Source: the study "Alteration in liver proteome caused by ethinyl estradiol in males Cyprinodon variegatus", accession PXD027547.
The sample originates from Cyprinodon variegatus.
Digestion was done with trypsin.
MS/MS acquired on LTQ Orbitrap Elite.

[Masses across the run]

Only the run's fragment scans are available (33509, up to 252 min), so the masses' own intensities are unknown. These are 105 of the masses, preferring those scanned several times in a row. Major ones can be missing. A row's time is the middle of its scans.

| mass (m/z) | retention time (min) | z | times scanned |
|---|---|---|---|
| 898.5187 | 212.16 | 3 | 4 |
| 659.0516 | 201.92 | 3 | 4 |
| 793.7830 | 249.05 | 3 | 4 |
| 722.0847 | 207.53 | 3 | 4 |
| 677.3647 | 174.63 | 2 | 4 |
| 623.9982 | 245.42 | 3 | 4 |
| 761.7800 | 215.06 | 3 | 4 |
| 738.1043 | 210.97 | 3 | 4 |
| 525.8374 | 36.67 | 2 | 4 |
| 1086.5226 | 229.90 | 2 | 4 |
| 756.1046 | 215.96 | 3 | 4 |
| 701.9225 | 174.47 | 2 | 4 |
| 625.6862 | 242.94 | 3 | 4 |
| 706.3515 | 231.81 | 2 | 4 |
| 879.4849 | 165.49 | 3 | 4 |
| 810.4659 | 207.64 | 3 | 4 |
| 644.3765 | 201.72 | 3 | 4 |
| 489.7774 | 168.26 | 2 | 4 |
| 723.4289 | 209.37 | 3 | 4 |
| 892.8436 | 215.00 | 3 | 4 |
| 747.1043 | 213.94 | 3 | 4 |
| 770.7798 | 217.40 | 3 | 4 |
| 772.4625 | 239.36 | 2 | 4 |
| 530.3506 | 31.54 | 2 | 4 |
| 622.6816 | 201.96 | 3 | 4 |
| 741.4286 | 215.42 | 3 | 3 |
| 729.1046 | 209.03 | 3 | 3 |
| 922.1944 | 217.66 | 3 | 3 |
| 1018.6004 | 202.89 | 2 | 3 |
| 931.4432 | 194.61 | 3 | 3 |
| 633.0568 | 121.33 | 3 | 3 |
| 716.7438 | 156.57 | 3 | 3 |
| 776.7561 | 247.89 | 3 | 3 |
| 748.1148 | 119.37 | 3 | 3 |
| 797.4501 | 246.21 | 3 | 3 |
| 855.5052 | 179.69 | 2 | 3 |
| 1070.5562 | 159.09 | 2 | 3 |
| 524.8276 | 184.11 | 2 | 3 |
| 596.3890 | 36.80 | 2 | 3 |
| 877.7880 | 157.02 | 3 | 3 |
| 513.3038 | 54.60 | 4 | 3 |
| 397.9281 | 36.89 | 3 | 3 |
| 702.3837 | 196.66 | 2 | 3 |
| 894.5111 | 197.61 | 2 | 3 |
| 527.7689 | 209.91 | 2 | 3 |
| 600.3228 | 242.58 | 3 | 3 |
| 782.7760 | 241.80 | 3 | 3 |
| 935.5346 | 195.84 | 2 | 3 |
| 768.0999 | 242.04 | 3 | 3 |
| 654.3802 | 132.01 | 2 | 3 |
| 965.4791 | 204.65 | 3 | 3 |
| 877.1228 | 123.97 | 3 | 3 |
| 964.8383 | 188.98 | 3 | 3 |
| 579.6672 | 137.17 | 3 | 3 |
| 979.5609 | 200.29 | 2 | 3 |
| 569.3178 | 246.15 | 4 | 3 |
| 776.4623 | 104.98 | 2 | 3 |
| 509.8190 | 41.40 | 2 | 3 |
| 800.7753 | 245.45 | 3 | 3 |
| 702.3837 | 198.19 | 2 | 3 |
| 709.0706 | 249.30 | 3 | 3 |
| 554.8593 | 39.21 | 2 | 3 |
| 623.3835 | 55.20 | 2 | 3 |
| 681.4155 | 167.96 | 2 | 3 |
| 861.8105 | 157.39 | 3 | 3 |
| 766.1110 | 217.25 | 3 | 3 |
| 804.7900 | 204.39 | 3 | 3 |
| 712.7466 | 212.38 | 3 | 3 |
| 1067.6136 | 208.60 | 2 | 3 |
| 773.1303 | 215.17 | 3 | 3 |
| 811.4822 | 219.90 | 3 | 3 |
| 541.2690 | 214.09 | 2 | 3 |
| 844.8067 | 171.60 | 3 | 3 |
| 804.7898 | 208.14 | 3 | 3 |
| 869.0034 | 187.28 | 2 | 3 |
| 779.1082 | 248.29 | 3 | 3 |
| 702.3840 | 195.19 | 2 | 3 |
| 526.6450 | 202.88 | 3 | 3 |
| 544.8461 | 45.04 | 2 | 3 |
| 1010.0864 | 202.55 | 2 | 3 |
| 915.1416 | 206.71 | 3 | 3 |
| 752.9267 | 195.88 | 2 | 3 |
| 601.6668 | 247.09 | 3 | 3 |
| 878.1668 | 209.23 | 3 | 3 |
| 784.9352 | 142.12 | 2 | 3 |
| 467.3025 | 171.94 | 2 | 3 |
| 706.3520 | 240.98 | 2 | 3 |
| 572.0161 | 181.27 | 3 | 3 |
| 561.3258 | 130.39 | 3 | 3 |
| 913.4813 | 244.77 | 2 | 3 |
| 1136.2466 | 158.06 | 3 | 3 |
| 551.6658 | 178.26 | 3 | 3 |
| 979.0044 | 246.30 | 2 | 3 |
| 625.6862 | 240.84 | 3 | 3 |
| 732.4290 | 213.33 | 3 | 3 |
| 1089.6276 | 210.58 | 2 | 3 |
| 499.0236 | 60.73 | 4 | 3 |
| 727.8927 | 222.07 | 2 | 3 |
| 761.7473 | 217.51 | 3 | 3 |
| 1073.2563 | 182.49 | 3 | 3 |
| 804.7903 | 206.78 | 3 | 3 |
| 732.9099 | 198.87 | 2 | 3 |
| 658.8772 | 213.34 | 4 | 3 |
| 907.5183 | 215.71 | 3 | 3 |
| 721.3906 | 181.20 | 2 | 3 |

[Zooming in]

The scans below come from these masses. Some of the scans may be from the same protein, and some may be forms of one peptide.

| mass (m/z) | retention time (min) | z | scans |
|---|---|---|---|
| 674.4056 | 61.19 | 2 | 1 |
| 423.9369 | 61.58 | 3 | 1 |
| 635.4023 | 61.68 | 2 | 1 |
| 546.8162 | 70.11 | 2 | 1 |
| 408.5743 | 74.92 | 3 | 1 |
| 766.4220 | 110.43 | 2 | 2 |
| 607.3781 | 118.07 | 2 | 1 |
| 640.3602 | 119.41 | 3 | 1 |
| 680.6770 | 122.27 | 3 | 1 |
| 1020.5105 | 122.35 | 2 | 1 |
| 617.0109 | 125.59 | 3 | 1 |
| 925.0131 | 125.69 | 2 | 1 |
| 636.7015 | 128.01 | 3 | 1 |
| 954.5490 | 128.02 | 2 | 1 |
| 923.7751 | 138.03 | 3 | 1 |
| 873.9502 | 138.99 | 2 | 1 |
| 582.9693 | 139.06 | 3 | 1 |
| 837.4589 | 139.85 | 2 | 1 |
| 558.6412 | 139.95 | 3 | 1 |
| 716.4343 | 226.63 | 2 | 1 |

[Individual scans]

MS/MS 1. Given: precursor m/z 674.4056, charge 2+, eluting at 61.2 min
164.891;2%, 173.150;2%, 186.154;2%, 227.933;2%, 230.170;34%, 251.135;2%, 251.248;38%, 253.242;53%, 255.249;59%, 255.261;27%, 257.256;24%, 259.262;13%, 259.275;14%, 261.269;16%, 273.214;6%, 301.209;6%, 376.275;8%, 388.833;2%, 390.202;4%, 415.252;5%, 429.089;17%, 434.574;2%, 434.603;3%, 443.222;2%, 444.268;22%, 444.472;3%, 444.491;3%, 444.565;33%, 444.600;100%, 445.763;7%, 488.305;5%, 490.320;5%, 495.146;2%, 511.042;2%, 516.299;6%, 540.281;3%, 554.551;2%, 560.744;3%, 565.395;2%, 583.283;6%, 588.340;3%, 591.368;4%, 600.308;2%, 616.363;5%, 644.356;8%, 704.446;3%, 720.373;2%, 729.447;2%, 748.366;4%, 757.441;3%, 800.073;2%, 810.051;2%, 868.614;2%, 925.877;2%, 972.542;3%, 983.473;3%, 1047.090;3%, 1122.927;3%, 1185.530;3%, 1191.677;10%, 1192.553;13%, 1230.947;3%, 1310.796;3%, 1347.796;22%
Fragment ions: {"230.170": "whole tag", "273.214": "a1", "301.209": "b1", "376.275": "y1", "415.252": "b2", "488.305": "a3", "490.320": "y2", "516.299": "b3", "591.368": "y3", "616.363": "a4", "644.356": "b4", "704.446": "y4", "729.447": "a5", "757.441": "b5", "972.542": "b7", "1347.796": "prec"}
Interpretation: (tmt)-ANTQLTNK(tmt)
How sure: 90%
Not ruled out: none
Protein: Ankyrin repeat domain 22 (A0A3Q2DC03)

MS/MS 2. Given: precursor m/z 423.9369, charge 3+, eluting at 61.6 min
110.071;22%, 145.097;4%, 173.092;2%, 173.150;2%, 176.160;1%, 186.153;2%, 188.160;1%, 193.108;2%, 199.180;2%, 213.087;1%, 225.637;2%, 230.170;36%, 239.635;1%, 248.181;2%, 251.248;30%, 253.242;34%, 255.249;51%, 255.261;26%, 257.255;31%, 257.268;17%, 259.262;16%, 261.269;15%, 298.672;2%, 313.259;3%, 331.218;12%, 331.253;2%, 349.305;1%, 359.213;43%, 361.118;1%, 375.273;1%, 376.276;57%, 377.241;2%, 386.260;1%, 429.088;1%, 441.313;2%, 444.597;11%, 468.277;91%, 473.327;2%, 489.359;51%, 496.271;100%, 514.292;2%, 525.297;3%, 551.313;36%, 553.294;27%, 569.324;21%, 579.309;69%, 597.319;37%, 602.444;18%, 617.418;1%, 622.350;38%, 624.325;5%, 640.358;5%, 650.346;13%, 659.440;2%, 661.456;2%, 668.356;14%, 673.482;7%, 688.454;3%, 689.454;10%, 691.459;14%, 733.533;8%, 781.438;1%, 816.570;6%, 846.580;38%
Fragment ions: {"110.071": "immonium H", "145.097": "internal-TA-CO", "173.092": "internal-TA", "230.170": "whole tag", "239.635": "b2-H2O++", "331.218": "a1", "359.213": "b1", "376.276": "y1", "468.277": "a2", "489.359": "y2", "496.271": "b2", "569.324": "a3", "579.309": "b3-H2O", "597.319": "b3", "602.444": "y3", "640.358": "a4", "650.346": "b4-H2O", "668.356": "b4", "673.482": "y4", "781.438": "b5"}
Interpretation: (tmt)-EHTALLK(tmt)
How sure: 99%
Not ruled out: none
Protein: Large ribosomal subunit protein eL33 (A0A3Q2G7M4)

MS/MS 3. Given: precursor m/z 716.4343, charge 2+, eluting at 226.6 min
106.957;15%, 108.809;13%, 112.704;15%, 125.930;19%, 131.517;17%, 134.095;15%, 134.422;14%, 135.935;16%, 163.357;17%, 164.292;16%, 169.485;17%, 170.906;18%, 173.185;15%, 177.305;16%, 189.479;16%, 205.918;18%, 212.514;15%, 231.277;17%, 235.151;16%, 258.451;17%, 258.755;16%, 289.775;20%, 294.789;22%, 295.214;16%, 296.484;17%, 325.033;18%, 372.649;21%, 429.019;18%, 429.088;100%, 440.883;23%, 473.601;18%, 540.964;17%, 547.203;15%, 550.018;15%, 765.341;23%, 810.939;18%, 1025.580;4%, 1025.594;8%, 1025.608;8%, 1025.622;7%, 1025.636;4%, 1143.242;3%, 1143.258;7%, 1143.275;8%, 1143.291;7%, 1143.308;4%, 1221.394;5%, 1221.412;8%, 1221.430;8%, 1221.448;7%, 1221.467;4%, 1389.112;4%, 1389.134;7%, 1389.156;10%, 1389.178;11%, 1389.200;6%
Fragment ions: nothing assigned
Interpretation: none found

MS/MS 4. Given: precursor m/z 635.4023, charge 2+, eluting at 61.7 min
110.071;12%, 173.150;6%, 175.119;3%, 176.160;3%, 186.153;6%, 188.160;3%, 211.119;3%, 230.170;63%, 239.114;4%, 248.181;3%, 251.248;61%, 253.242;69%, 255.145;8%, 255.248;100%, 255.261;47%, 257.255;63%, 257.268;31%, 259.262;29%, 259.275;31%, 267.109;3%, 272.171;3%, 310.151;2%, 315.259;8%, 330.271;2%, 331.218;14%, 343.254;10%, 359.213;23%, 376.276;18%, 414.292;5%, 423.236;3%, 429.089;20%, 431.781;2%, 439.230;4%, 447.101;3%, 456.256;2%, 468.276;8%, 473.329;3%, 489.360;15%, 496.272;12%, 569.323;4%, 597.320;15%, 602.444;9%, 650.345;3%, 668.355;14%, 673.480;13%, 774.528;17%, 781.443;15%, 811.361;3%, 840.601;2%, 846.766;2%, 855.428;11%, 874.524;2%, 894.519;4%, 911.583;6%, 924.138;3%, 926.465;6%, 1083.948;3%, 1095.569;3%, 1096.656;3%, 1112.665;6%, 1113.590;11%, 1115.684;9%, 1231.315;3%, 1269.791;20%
The same neutral mass as scan 2, in a different charge state and at about the same time. The peaks in common include that scan's b2, b3, b4, b5, y1, y2, y3 and y4.
Fragment ions: {"110.071": "immonium H", "230.170": "whole tag", "310.151": "internal-HTA", "331.218": "a1", "359.213": "b1", "376.276": "y1", "423.236": "internal-HTAL", "468.276": "a2", "489.360": "y2", "496.272": "b2", "569.323": "a3", "597.320": "b3", "602.444": "y3", "650.345": "b4-H2O", "668.355": "b4", "673.480": "y4", "774.528": "y5", "781.443": "b5", "894.519": "b6", "911.583": "y6", "1269.791": "prec"}
Interpretation: (tmt)-EHTALLK(tmt)
How sure: 99%
Not ruled out: none
Protein: Large ribosomal subunit protein eL33 (A0A3Q2G7M4)

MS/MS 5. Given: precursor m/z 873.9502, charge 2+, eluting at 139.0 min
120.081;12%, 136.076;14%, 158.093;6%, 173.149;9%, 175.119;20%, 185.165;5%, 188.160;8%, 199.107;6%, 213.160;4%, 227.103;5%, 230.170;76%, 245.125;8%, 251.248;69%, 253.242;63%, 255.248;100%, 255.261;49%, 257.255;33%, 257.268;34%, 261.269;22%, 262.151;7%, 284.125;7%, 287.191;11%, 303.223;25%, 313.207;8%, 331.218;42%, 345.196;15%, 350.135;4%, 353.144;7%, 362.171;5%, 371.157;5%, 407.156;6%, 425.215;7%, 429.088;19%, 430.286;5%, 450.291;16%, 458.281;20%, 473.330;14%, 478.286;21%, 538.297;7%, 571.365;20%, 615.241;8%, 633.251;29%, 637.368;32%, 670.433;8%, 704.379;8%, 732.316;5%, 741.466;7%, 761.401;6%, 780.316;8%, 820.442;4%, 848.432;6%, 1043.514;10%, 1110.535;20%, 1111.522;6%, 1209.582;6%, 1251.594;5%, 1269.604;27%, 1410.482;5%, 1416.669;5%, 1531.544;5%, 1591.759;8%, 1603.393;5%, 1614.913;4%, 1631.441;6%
Fragment ions: {"120.081": "immonium F", "136.076": "immonium Y", "158.093": "y1-NH3", "175.119": "y1", "230.170": "whole tag", "245.125": "y2-NH3", "262.151": "y2", "284.125": "internal-PEG", "303.223": "a1", "331.218": "b1", "350.135": "internal-SFD", "362.171": "internal-FDV", "371.157": "internal-PEGS", "407.156": "internal-GSFD", "425.215": "y3", "450.291": "a2", "478.286": "b2", "538.297": "y4", "633.251": "internal-PEGSFD", "637.368": "y5", "704.379": "b4", "761.401": "b5", "820.442": "a6", "848.432": "b6", "1043.514": "y9", "1110.535": "b8", "1209.582": "b9", "1251.594": "y11-H2O", "1269.604": "y11", "1416.669": "y12"}
Interpretation: (tmt)-TFPEGSFDVIYSR
How sure: 99%
Not ruled out: none
Protein: phosphoethanolamine N-methyltransferase (A0A3Q2E2D2)

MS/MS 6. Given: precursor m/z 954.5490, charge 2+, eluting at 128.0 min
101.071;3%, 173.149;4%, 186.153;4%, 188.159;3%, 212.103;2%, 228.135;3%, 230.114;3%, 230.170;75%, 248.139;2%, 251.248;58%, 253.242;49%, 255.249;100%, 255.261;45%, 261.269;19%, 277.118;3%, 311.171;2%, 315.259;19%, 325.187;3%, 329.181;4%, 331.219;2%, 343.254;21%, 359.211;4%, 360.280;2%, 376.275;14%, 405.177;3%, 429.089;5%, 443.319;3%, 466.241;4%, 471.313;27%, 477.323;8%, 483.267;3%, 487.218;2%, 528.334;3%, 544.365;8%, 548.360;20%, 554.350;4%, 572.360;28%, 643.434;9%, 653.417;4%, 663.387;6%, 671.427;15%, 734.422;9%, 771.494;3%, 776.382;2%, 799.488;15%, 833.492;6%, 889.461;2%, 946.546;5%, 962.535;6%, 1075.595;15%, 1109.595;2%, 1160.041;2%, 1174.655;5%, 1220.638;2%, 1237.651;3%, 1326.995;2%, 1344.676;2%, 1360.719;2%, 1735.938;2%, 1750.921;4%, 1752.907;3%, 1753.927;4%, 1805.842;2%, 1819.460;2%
Fragment ions: {"101.071": "immonium Q", "230.170": "whole tag", "311.171": "internal-QTV-H2O", "315.259": "a1", "329.181": "internal-QTV", "343.254": "b1", "376.275": "y1", "405.177": "internal-QFE", "443.319": "a2", "471.313": "b2", "477.323": "y2", "544.365": "a3", "548.360": "y3", "554.350": "b3-H2O", "572.360": "b3", "643.434": "a4", "653.417": "b4-H2O", "663.387": "y4", "671.427": "b4", "734.422": "y5", "771.494": "a5", "799.488": "b5", "833.492": "y6", "946.546": "b6", "962.535": "y7", "1075.595": "b7", "1109.595": "y8", "1174.655": "b8", "1220.638": "y9-NH3", "1237.651": "y9", "1360.719": "b10"}
Interpretation: (tmt)-LQTVQFEVADATK(tmt)
How sure: 99%
Not ruled out: none
Protein: phosphoethanolamine N-methyltransferase (A0A3Q2E2D2)

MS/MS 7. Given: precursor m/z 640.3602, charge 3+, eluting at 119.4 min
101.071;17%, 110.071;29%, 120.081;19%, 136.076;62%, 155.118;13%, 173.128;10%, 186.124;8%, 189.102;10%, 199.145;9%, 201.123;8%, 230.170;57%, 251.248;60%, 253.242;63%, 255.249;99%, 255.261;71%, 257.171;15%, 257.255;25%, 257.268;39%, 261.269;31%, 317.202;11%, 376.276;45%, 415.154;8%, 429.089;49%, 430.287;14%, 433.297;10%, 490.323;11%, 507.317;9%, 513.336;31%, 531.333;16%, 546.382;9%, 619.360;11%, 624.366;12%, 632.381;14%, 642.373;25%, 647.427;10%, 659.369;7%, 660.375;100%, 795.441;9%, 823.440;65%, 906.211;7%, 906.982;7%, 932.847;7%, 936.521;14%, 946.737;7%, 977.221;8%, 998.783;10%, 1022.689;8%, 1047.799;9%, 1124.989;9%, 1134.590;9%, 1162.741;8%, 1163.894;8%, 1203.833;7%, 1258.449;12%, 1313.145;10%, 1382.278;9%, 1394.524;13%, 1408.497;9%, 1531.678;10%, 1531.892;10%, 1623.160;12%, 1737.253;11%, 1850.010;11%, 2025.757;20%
Fragment ions: {"101.071": "immonium Q", "110.071": "immonium H", "136.076": "immonium Y", "230.170": "whole tag", "257.171": "y2++", "317.202": "b1", "376.276": "y1", "430.287": "b2", "513.336": "y2", "531.333": "b3", "624.366": "y3-H2O", "632.381": "a4", "642.373": "y3", "660.375": "b4", "795.441": "a5", "823.440": "b5", "936.521": "b6"}
Interpretation: (tmt)-SLTEYLQNVEHK(tmt)
How sure: 99%
Not ruled out: none
Protein: Kinesin-like protein (A0A3Q2GGG4)

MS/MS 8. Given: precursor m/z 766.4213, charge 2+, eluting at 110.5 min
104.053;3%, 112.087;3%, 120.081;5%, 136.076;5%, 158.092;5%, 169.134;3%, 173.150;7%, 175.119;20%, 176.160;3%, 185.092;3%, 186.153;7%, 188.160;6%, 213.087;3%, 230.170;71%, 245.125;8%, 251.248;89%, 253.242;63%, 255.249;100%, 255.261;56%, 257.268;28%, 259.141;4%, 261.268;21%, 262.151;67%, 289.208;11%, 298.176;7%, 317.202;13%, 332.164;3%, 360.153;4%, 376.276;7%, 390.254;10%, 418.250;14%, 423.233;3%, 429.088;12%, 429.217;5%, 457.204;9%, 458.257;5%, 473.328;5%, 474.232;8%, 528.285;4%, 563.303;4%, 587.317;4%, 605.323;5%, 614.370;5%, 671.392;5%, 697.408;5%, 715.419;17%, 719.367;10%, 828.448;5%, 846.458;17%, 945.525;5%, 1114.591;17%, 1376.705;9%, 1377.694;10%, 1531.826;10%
Fragment ions: {"104.053": "immonium M", "112.087": "immonium R-NH3", "158.092": "y1-NH3", "175.119": "y1", "230.170": "whole tag", "245.125": "y2-NH3", "262.151": "y2", "289.208": "a1", "298.176": "internal-TPV", "317.202": "b1", "332.164": "internal-VTM", "360.153": "y3-NH3", "390.254": "a2", "418.250": "b2", "429.217": "internal-PVTM", "457.204": "y4-NH3", "474.232": "y4", "528.285": "internal-PVTMV", "587.317": "y5", "614.370": "b4", "697.408": "b5-H2O", "715.419": "b5", "828.448": "b6-H2O", "846.458": "b6", "945.525": "b7", "1114.591": "y10", "1531.826": "prec"}
Interpretation: (tmt)-STPVTMVLPDSR
How sure: 99%
Not ruled out: none
Protein: 116 kDa U5 small nuclear ribonucleoprotein component (A0A3Q2CWU7)

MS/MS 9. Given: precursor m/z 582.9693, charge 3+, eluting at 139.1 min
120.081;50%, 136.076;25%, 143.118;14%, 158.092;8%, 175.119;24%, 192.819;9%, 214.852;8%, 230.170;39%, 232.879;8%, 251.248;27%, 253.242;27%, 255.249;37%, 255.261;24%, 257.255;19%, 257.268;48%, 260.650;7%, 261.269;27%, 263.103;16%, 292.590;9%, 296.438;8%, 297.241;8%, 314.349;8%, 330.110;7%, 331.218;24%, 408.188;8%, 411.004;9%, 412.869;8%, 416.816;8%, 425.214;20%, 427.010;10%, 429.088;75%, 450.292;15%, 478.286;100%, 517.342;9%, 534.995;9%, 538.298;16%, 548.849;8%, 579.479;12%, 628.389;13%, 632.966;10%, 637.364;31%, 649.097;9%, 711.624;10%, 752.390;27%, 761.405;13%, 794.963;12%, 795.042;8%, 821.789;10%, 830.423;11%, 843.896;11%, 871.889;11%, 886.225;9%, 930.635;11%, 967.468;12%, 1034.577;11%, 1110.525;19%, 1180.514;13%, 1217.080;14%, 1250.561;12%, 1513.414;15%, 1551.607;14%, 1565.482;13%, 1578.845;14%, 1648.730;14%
Same neutral mass as scan 5, in a different charge state and at about the same time. The peaks in common include scan 5's b1, b2, b5, b8, y1, y3, y4 and y5.
Fragment ions: {"120.081": "immonium F", "136.076": "immonium Y", "158.092": "y1-NH3", "175.119": "y1", "230.170": "whole tag", "260.650": "y4-H2O++", "331.218": "b1", "408.188": "y3-NH3", "425.214": "y3", "450.292": "a2", "478.286": "b2", "538.298": "y4", "637.364": "y5", "752.390": "y6", "761.405": "b5", "830.423": "b6-H2O", "1110.525": "b8"}
Interpretation: (tmt)-TFPEGSFDVIYSR
How sure: 99%
Not ruled out: none
Protein: phosphoethanolamine N-methyltransferase (A0A3Q2E2D2)

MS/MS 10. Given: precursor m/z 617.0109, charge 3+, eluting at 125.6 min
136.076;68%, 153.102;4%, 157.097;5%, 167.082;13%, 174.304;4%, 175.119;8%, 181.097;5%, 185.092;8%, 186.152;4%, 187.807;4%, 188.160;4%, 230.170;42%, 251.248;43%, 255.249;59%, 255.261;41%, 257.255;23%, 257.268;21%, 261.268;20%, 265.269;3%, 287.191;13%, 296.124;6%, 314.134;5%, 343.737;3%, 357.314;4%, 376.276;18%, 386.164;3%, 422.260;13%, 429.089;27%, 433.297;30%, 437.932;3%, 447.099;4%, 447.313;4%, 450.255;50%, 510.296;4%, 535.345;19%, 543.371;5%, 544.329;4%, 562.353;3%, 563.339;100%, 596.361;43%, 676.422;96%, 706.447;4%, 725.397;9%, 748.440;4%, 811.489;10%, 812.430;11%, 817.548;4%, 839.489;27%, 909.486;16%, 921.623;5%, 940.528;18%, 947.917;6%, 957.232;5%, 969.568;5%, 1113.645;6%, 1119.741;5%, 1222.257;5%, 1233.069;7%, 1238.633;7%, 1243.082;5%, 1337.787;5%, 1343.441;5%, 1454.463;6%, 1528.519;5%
Fragment ions: {"136.076": "immonium Y", "157.097": "internal-PS-CO", "167.082": "internal-PS-H2O", "185.092": "internal-PS", "230.170": "whole tag", "287.191": "b1", "296.124": "internal-PSE-H2O", "314.134": "internal-PSE", "376.276": "y1", "422.260": "a2", "433.297": "y2", "450.255": "b2", "535.345": "a3", "563.339": "b3", "596.361": "y3", "676.422": "b4", "725.397": "y4", "811.489": "a5", "812.430": "y5", "839.489": "b5", "909.486": "y6", "940.528": "b6"}
Interpretation: (tmt)-GYILYTPSEYGK(tmt)
How sure: 99%
Not ruled out: none
Protein: phosphoethanolamine N-methyltransferase (A0A3Q2E2D2)

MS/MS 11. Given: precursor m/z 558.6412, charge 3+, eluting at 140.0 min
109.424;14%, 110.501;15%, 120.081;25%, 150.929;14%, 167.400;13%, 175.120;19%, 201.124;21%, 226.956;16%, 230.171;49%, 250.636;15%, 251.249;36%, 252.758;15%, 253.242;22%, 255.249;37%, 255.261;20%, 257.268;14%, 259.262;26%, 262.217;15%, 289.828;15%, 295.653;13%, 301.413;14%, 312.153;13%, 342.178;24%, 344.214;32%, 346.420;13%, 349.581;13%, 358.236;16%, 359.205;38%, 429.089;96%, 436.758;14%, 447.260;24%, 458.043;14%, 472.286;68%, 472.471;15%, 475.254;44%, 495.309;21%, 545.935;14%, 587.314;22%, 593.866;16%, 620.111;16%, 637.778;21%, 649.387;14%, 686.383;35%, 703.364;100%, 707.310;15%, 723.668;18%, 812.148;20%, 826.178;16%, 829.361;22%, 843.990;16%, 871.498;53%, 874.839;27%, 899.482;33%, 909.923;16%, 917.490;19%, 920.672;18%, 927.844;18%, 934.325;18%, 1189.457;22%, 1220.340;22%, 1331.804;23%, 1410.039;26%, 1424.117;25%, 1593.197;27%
Fragment ions: {"175.120": "y1", "230.171": "whole tag", "342.178": "y3-NH3", "344.214": "b1", "359.205": "y3", "447.260": "a2", "472.286": "y4", "475.254": "b2", "587.314": "y5", "686.383": "y6", "703.364": "b4", "899.482": "b6-H2O", "917.490": "b6"}
Interpretation: (tmt)-NMIDLTAVDIPSR
How sure: 99%
Not ruled out: none
Protein: NADH dehydrogenase [ubiquinone] iron-sulfur protein 3, mitochondrial (A0A3Q2DSV9)

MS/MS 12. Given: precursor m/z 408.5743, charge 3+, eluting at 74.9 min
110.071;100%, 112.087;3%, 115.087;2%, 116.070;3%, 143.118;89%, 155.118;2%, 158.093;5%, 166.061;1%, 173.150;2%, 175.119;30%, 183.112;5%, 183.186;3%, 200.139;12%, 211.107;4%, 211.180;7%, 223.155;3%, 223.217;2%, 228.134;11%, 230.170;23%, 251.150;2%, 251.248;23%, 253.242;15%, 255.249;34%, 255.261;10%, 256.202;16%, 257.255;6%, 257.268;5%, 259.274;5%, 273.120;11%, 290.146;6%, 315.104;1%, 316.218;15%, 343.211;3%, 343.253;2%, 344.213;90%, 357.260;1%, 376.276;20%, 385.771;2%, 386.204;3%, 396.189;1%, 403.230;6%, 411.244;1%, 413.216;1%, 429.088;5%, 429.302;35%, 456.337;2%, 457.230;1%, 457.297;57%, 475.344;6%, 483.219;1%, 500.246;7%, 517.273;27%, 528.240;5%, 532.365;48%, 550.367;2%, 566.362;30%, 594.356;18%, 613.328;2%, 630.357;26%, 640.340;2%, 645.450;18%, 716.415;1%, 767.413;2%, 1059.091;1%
Fragment ions: {"110.071": "immonium H", "112.087": "immonium R-NH3", "158.093": "y1-NH3", "175.119": "y1", "200.139": "internal-LN-CO", "223.155": "internal-LH-CO", "228.134": "internal-LN", "230.170": "whole tag", "251.150": "internal-LH", "273.120": "y2-NH3", "290.146": "y2", "316.218": "a1", "344.213": "b1", "386.204": "y3-NH3", "403.230": "y3", "411.244": "b5++", "429.302": "a2", "457.297": "b2", "500.246": "y4-NH3", "517.273": "y4", "566.362": "a3", "594.356": "b3", "613.328": "y5-NH3", "630.357": "y5", "767.413": "y6"}
Interpretation: (tmt)-NLHLNLDR
How sure: 99%
Not ruled out: none
Protein: RNA-binding protein 8A (A0A3Q2DF62)

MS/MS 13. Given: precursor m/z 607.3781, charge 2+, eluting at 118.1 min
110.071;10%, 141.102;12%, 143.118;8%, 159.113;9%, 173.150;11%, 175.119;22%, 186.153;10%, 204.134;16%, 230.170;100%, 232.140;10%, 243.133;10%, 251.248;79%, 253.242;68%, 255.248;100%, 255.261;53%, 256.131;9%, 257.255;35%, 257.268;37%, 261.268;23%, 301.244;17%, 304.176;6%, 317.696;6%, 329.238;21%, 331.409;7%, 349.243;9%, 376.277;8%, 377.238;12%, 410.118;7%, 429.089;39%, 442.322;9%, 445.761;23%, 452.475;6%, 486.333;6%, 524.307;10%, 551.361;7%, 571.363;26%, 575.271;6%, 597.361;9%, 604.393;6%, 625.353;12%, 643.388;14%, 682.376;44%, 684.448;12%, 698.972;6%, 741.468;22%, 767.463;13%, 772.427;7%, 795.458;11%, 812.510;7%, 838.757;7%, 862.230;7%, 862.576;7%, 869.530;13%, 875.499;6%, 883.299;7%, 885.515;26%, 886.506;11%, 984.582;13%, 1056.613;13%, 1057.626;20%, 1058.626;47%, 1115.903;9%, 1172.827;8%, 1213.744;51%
Fragment ions: {"175.119": "y1", "230.170": "whole tag", "232.140": "y2", "301.244": "a1", "329.238": "b1", "442.322": "b2", "571.363": "b3", "643.388": "y7", "684.448": "b4", "741.468": "b5", "772.427": "y8", "812.510": "b6", "869.530": "b7", "885.515": "y9", "1213.744": "prec"}
Interpretation: (tmt)-VLELGAGIGR
How sure: 99%
Not ruled out: none
Protein: phosphoethanolamine N-methyltransferase (A0A3Q2E2D2)

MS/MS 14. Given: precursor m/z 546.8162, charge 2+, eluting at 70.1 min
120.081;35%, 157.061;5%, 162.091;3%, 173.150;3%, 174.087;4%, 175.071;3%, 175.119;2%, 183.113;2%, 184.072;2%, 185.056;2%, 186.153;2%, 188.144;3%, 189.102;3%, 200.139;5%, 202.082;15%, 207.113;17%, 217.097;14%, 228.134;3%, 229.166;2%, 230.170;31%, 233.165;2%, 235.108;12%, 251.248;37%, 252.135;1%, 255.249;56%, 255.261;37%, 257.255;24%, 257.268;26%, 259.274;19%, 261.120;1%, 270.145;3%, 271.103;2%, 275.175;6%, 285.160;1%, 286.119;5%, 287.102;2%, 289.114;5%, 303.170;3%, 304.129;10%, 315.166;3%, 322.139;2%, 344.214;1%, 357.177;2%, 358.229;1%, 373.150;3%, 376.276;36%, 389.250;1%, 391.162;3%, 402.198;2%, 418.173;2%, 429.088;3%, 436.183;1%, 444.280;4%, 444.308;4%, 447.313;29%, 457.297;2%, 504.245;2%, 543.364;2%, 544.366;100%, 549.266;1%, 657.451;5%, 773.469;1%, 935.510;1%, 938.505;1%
Fragment ions: {"120.081": "immonium F", "157.061": "internal-SS-H2O", "174.087": "internal-SN-CO", "175.071": "internal-SS", "184.072": "internal-SN-H2O", "200.139": "internal-NL-CO", "202.082": "internal-SN", "207.113": "a2", "217.097": "b2-H2O", "228.134": "internal-NL", "230.170": "whole tag", "235.108": "b2", "271.103": "internal-SSN-H2O", "289.114": "internal-SSN", "304.129": "b3-H2O", "315.166": "internal-SNL", "322.139": "b3", "376.276": "y1", "402.198": "internal-SSNL", "418.173": "b4-H2O", "436.183": "b4", "447.313": "y2", "544.366": "y3", "549.266": "b5", "657.451": "y4"}
Interpretation: FSSNLPAK(tmt)
How sure: 99%
Not ruled out: none
Protein: Large ribosomal subunit protein eL33 (A0A3Q2G7M4)

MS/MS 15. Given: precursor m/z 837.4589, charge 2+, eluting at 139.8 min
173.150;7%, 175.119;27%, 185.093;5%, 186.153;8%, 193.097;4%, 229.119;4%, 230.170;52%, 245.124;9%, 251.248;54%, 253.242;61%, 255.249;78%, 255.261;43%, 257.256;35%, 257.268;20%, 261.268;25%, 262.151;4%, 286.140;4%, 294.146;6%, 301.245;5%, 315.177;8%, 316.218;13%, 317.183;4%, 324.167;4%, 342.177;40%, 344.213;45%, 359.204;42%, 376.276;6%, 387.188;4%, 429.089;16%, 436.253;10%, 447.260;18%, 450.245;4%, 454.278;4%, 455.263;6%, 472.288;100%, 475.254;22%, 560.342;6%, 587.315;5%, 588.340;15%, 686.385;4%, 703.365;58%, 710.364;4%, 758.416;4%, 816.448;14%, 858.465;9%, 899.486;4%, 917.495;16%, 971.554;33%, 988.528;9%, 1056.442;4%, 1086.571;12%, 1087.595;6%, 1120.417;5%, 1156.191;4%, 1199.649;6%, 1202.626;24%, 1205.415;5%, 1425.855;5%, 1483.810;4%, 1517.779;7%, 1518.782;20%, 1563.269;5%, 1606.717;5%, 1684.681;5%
The same neutral mass as scan 11, at another charge and at about the same time. The peaks in common include that scan's b2, b4, b6, y1, y3, y4, y5 and y6.
Fragment ions: {"175.119": "y1", "185.093": "internal-PS", "229.119": "internal-ID", "230.170": "whole tag", "245.124": "y2-NH3", "262.151": "y2", "286.140": "internal-AVD", "316.218": "a1", "342.177": "y3-NH3", "344.213": "b1", "359.204": "y3", "387.188": "internal-TAVD", "447.260": "a2", "454.278": "y4-H2O", "455.263": "y4-NH3", "472.288": "y4", "475.254": "b2", "560.342": "a3", "587.315": "y5", "588.340": "b3", "686.385": "y6", "703.365": "b4", "816.448": "b5", "858.465": "y8", "899.486": "b6-H2O", "917.495": "b6", "971.554": "y9", "988.528": "b7", "1086.571": "y10", "1087.595": "b8", "1202.626": "b9"}
Interpretation: (tmt)-NMIDLTAVDIPSR
How sure: 99%
Not ruled out: none
Protein: NADH dehydrogenase [ubiquinone] iron-sulfur protein 3, mitochondrial (A0A3Q2DSV9)

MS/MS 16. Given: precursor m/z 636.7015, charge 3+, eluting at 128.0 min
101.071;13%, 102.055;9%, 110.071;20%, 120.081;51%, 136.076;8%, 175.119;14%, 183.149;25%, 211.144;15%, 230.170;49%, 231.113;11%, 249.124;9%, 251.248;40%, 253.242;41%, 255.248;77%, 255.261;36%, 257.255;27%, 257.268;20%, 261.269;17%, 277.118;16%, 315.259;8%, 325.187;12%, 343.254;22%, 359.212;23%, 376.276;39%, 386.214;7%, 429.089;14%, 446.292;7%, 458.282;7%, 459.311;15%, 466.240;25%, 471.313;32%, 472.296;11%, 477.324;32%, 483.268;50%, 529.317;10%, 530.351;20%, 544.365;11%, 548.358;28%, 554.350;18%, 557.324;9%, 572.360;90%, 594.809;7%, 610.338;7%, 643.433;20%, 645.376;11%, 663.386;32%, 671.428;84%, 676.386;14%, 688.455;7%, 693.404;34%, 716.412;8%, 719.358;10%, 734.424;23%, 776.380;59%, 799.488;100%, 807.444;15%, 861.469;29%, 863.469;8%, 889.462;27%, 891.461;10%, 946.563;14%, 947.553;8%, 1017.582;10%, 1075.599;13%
Same neutral mass as scan 6, in a different charge state and at about the same time. Shared peaks include scan 6's b5, b6, b7, y1, y2, y3, y4 and y5.
Fragment ions: {"101.071": "immonium Q", "102.055": "immonium E", "120.081": "immonium F", "230.170": "whole tag", "249.124": "internal-FE-CO", "277.118": "internal-FE", "315.259": "a1", "343.254": "b1", "376.276": "y1", "459.311": "y2-H2O", "471.313": "b2", "477.324": "y2", "530.351": "y3-H2O", "544.365": "a3", "548.358": "y3", "554.350": "b3-H2O", "572.360": "b3", "643.433": "a4", "645.376": "y4-H2O", "663.386": "y4", "671.428": "b4", "716.412": "y5-H2O", "734.424": "y5", "799.488": "b5", "946.563": "b6", "1075.599": "b7"}
Interpretation: (tmt)-LQTVQFEVADATK(tmt)
How sure: 99%
Not ruled out: none
Protein: phosphoethanolamine N-methyltransferase (A0A3Q2E2D2)

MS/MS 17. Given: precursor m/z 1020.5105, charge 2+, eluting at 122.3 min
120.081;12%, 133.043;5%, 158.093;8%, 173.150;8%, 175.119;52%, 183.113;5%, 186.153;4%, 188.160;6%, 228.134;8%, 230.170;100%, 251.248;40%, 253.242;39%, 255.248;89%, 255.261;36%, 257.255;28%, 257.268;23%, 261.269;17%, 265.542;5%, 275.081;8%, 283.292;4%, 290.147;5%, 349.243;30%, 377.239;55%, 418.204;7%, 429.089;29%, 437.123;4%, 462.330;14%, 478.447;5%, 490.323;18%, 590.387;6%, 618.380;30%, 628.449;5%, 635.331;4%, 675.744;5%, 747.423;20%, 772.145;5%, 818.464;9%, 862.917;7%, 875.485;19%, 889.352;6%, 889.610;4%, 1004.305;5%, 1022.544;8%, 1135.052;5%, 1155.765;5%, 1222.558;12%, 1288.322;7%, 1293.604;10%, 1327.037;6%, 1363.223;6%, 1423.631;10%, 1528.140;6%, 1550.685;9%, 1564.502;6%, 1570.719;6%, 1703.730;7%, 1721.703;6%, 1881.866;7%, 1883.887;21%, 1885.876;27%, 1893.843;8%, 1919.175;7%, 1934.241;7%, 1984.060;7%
Fragment ions: {"120.081": "immonium F", "133.043": "immonium C(cam)", "158.093": "y1-NH3", "175.119": "y1", "230.170": "whole tag", "290.147": "y2", "349.243": "a1", "377.239": "b1", "418.204": "y3", "462.330": "a2", "490.323": "b2", "590.387": "a3", "618.380": "b3", "747.423": "b4", "818.464": "b5", "875.485": "b6", "1022.544": "b7", "1222.558": "y10", "1293.604": "y11", "1550.685": "y13"}
Interpretation: (tmt)-FIQEAGFC(cam)NVQVQDR
How sure: 99%
Not ruled out: none
Protein: phosphoethanolamine N-methyltransferase (A0A3Q2E2D2)

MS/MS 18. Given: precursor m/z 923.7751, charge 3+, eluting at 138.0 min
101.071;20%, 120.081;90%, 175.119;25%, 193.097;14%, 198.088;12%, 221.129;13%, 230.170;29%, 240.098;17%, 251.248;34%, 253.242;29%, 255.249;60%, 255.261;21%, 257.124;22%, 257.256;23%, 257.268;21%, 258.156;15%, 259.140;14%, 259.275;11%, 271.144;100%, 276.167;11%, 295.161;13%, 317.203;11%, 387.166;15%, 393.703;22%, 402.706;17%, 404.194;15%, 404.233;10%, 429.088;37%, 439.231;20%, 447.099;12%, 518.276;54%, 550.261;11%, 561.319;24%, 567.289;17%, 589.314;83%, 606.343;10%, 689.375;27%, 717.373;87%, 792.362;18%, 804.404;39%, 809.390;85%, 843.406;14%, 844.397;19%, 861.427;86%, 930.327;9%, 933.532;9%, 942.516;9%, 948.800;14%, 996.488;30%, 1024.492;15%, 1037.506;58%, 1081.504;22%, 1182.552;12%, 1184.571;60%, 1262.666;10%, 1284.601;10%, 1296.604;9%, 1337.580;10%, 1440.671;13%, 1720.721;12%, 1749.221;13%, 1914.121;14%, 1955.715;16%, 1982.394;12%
Fragment ions: {"101.071": "immonium Q", "120.081": "immonium F", "175.119": "y1", "230.170": "whole tag", "257.124": "internal-QQ", "258.156": "y2-H2O", "259.140": "y2-NH3", "276.167": "y2", "317.203": "b1", "404.194": "internal-FQQ", "404.233": "b2", "439.231": "y3", "518.276": "b3", "550.261": "y4-NH3", "561.319": "a4", "567.289": "y4", "589.314": "b4", "689.375": "a5", "717.373": "b5", "792.362": "y6-NH3", "804.404": "b6", "809.390": "y6", "844.397": "b7-NH3", "861.427": "b7", "996.488": "a8", "1024.492": "b8", "1037.506": "y8", "1081.504": "b9", "1182.552": "b10", "1184.571": "y9"}
Interpretation: (tmt)-SSNAQSGYGTFQQFLDNQQYTR
How sure: 99%
Not ruled out: none
Protein: phosphoethanolamine N-methyltransferase (A0A3Q2E2D2)

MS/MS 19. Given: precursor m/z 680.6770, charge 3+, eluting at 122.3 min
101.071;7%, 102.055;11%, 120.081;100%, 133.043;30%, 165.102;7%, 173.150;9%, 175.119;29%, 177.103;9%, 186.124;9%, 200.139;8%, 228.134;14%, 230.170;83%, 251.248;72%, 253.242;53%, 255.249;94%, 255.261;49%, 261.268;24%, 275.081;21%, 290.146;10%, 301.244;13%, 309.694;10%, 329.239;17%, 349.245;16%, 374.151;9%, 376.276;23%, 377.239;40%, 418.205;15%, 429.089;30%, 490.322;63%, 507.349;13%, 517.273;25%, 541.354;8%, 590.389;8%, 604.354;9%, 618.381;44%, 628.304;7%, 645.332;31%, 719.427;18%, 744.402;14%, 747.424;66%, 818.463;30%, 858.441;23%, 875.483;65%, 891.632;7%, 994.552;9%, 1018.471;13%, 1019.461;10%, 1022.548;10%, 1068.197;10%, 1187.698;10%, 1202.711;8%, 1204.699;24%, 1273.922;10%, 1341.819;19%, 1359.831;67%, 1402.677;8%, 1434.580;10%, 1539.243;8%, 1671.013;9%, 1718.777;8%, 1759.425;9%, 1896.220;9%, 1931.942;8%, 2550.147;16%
Same neutral mass as scan 17, at another charge and at about the same time. The peaks in common include that scan's b3, b4, b5, b6, b7, y1, y2 and y3.
Fragment ions: {"101.071": "immonium Q", "102.055": "immonium E", "120.081": "immonium F", "133.043": "immonium C(cam)", "175.119": "y1", "200.139": "internal-VQ-CO", "228.134": "internal-VQ", "230.170": "whole tag", "275.081": "internal-C(cam)N", "290.146": "y2", "349.245": "a1", "374.151": "internal-C(cam)NV", "377.239": "b1", "418.205": "y3", "490.322": "b2", "517.273": "y4", "590.389": "a3", "618.381": "b3", "628.304": "y5-NH3", "645.332": "y5", "719.427": "a4", "744.402": "y6", "747.424": "b4", "818.463": "b5", "858.441": "y7", "875.483": "b6", "994.552": "a7", "1018.471": "y8", "1022.548": "b7"}
Interpretation: (tmt)-FIQEAGFC(cam)NVQVQDR
How sure: 99%
Not ruled out: none
Protein: phosphoethanolamine N-methyltransferase (A0A3Q2E2D2)

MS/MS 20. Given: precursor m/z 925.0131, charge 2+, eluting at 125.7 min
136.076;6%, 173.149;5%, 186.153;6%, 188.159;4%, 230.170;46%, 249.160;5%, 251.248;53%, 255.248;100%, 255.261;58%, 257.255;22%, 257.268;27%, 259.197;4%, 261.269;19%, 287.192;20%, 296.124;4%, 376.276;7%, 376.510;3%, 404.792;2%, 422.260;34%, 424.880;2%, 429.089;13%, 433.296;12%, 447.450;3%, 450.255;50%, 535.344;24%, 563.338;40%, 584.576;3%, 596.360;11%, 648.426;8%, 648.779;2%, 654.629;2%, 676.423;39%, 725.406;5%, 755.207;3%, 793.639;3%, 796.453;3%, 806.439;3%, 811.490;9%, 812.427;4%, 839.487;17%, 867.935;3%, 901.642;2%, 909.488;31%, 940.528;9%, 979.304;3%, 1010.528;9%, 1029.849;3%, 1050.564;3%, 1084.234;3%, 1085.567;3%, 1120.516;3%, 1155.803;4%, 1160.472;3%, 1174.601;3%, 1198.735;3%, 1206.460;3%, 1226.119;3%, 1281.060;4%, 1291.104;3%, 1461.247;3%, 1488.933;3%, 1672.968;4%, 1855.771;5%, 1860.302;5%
Same neutral mass as scan 10, in a different charge state and at about the same time. Recurring here: that scan's b5, b6, y1, y2, y3, y4, y5 and y6.
Fragment ions: {"136.076": "immonium Y", "230.170": "whole tag", "259.197": "a1", "287.192": "b1", "376.276": "y1", "422.260": "a2", "433.296": "y2", "450.255": "b2", "535.344": "a3", "563.338": "b3", "596.360": "y3", "648.426": "a4", "676.423": "b4", "725.406": "y4", "811.490": "a5", "812.427": "y5", "839.487": "b5", "909.488": "y6", "940.528": "b6", "1010.528": "y7"}
Interpretation: (tmt)-GYILYTPSEYGK(tmt)
How sure: 99%
Not ruled out: none
Protein: phosphoethanolamine N-methyltransferase (A0A3Q2E2D2)

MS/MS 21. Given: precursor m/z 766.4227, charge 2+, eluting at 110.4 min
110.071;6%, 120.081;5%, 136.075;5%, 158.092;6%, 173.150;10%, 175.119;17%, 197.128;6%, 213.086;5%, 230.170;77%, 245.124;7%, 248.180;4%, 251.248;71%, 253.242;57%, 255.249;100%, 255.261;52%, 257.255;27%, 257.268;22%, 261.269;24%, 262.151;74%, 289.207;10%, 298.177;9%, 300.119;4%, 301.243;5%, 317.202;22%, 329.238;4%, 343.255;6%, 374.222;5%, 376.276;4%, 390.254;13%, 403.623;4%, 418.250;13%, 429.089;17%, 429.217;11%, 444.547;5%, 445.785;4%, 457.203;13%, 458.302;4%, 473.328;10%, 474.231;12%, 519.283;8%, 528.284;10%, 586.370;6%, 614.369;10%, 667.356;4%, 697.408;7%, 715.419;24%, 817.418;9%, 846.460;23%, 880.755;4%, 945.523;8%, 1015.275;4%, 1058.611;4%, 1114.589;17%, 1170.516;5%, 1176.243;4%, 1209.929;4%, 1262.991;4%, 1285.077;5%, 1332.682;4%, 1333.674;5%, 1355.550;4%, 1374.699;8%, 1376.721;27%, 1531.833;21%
Same precursor as scan 8 and at about the same time. The peaks in common include that scan's b4, b5, b6, b7, y1, y2, y4 and y10.
Fragment ions: {"158.092": "y1-NH3", "175.119": "y1", "230.170": "whole tag", "245.124": "y2-NH3", "262.151": "y2", "289.207": "a1", "298.177": "internal-TPV", "300.119": "internal-PDS", "317.202": "b1", "390.254": "a2", "418.250": "b2", "429.217": "internal-PVTM", "457.203": "y4-NH3", "474.231": "y4", "528.284": "internal-PVTMV", "614.369": "b4", "697.408": "b5-H2O", "715.419": "b5", "817.418": "y7", "846.460": "b6", "945.523": "b7", "1058.611": "b8", "1114.589": "y10", "1531.833": "prec"}
Interpretation: (tmt)-STPVTMVLPDSR
How sure: 99%
Not ruled out: none
Protein: 116 kDa U5 small nuclear ribonucleoprotein component (A0A3Q2CWU7)

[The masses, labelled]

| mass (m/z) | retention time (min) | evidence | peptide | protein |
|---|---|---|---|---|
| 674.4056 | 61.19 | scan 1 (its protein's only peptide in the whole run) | (tmt)-ANTQLTNK(tmt) | Ankyrin repeat domain 22 (A0A3Q2DC03) (rests on one peptide) |
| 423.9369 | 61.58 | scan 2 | (tmt)-EHTALLK(tmt) | Large ribosomal subunit protein eL33 (A0A3Q2G7M4) |
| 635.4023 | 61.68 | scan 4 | (tmt)-EHTALLK(tmt) | Large ribosomal subunit protein eL33 (A0A3Q2G7M4) |
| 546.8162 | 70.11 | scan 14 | FSSNLPAK(tmt) | Large ribosomal subunit protein eL33 (A0A3Q2G7M4) |
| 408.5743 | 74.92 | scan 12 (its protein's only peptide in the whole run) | (tmt)-NLHLNLDR | RNA-binding protein 8A (A0A3Q2DF62) (rests on one peptide) |
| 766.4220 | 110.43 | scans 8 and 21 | (tmt)-STPVTMVLPDSR | 116 kDa U5 small nuclear ribonucleoprotein component (A0A3Q2CWU7) |
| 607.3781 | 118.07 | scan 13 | (tmt)-VLELGAGIGR | phosphoethanolamine N-methyltransferase (A0A3Q2E2D2) |
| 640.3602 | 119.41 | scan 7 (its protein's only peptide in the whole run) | (tmt)-SLTEYLQNVEHK(tmt) | Kinesin-like protein (A0A3Q2GGG4) (rests on one peptide) |
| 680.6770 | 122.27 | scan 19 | (tmt)-FIQEAGFC(cam)NVQVQDR | phosphoethanolamine N-methyltransferase (A0A3Q2E2D2) |
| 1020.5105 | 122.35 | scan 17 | (tmt)-FIQEAGFC(cam)NVQVQDR | phosphoethanolamine N-methyltransferase (A0A3Q2E2D2) |
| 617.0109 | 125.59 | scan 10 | (tmt)-GYILYTPSEYGK(tmt) | phosphoethanolamine N-methyltransferase (A0A3Q2E2D2) |
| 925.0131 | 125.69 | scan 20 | (tmt)-GYILYTPSEYGK(tmt) | phosphoethanolamine N-methyltransferase (A0A3Q2E2D2) |
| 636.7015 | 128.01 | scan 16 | (tmt)-LQTVQFEVADATK(tmt) | phosphoethanolamine N-methyltransferase (A0A3Q2E2D2) |
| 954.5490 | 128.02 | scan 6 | (tmt)-LQTVQFEVADATK(tmt) | phosphoethanolamine N-methyltransferase (A0A3Q2E2D2) |
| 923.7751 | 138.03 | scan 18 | (tmt)-SSNAQSGYGTFQQFLDNQQYTR | phosphoethanolamine N-methyltransferase (A0A3Q2E2D2) |
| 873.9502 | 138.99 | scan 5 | (tmt)-TFPEGSFDVIYSR | phosphoethanolamine N-methyltransferase (A0A3Q2E2D2) |
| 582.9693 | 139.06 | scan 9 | (tmt)-TFPEGSFDVIYSR | phosphoethanolamine N-methyltransferase (A0A3Q2E2D2) |
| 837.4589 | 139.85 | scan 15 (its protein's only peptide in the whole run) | (tmt)-NMIDLTAVDIPSR | NADH dehydrogenase [ubiquinone] iron-sulfur protein 3, mitochondrial (A0A3Q2DSV9) (rests on one peptide) |
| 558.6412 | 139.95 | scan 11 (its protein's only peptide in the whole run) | (tmt)-NMIDLTAVDIPSR | NADH dehydrogenase [ubiquinone] iron-sulfur protein 3, mitochondrial (A0A3Q2DSV9) (rests on one peptide) |
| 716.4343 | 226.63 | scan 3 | unknown | - |

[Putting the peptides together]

- Scans 2, 4 and 14: 2 peptides of Large ribosomal subunit protein eL33 (A0A3Q2G7M4). These scans cover residues 23-29 and 88-95 of its 110 residues.
- Scans 5, 6, 9, 10, 13, 16, 17, 18, 19 and 20: 6 peptides of phosphoethanolamine N-methyltransferase (A0A3Q2E2D2). These scans cover residues 53-62, 227-248, 330-342, 344-356 and 406-432 of its 492 residues.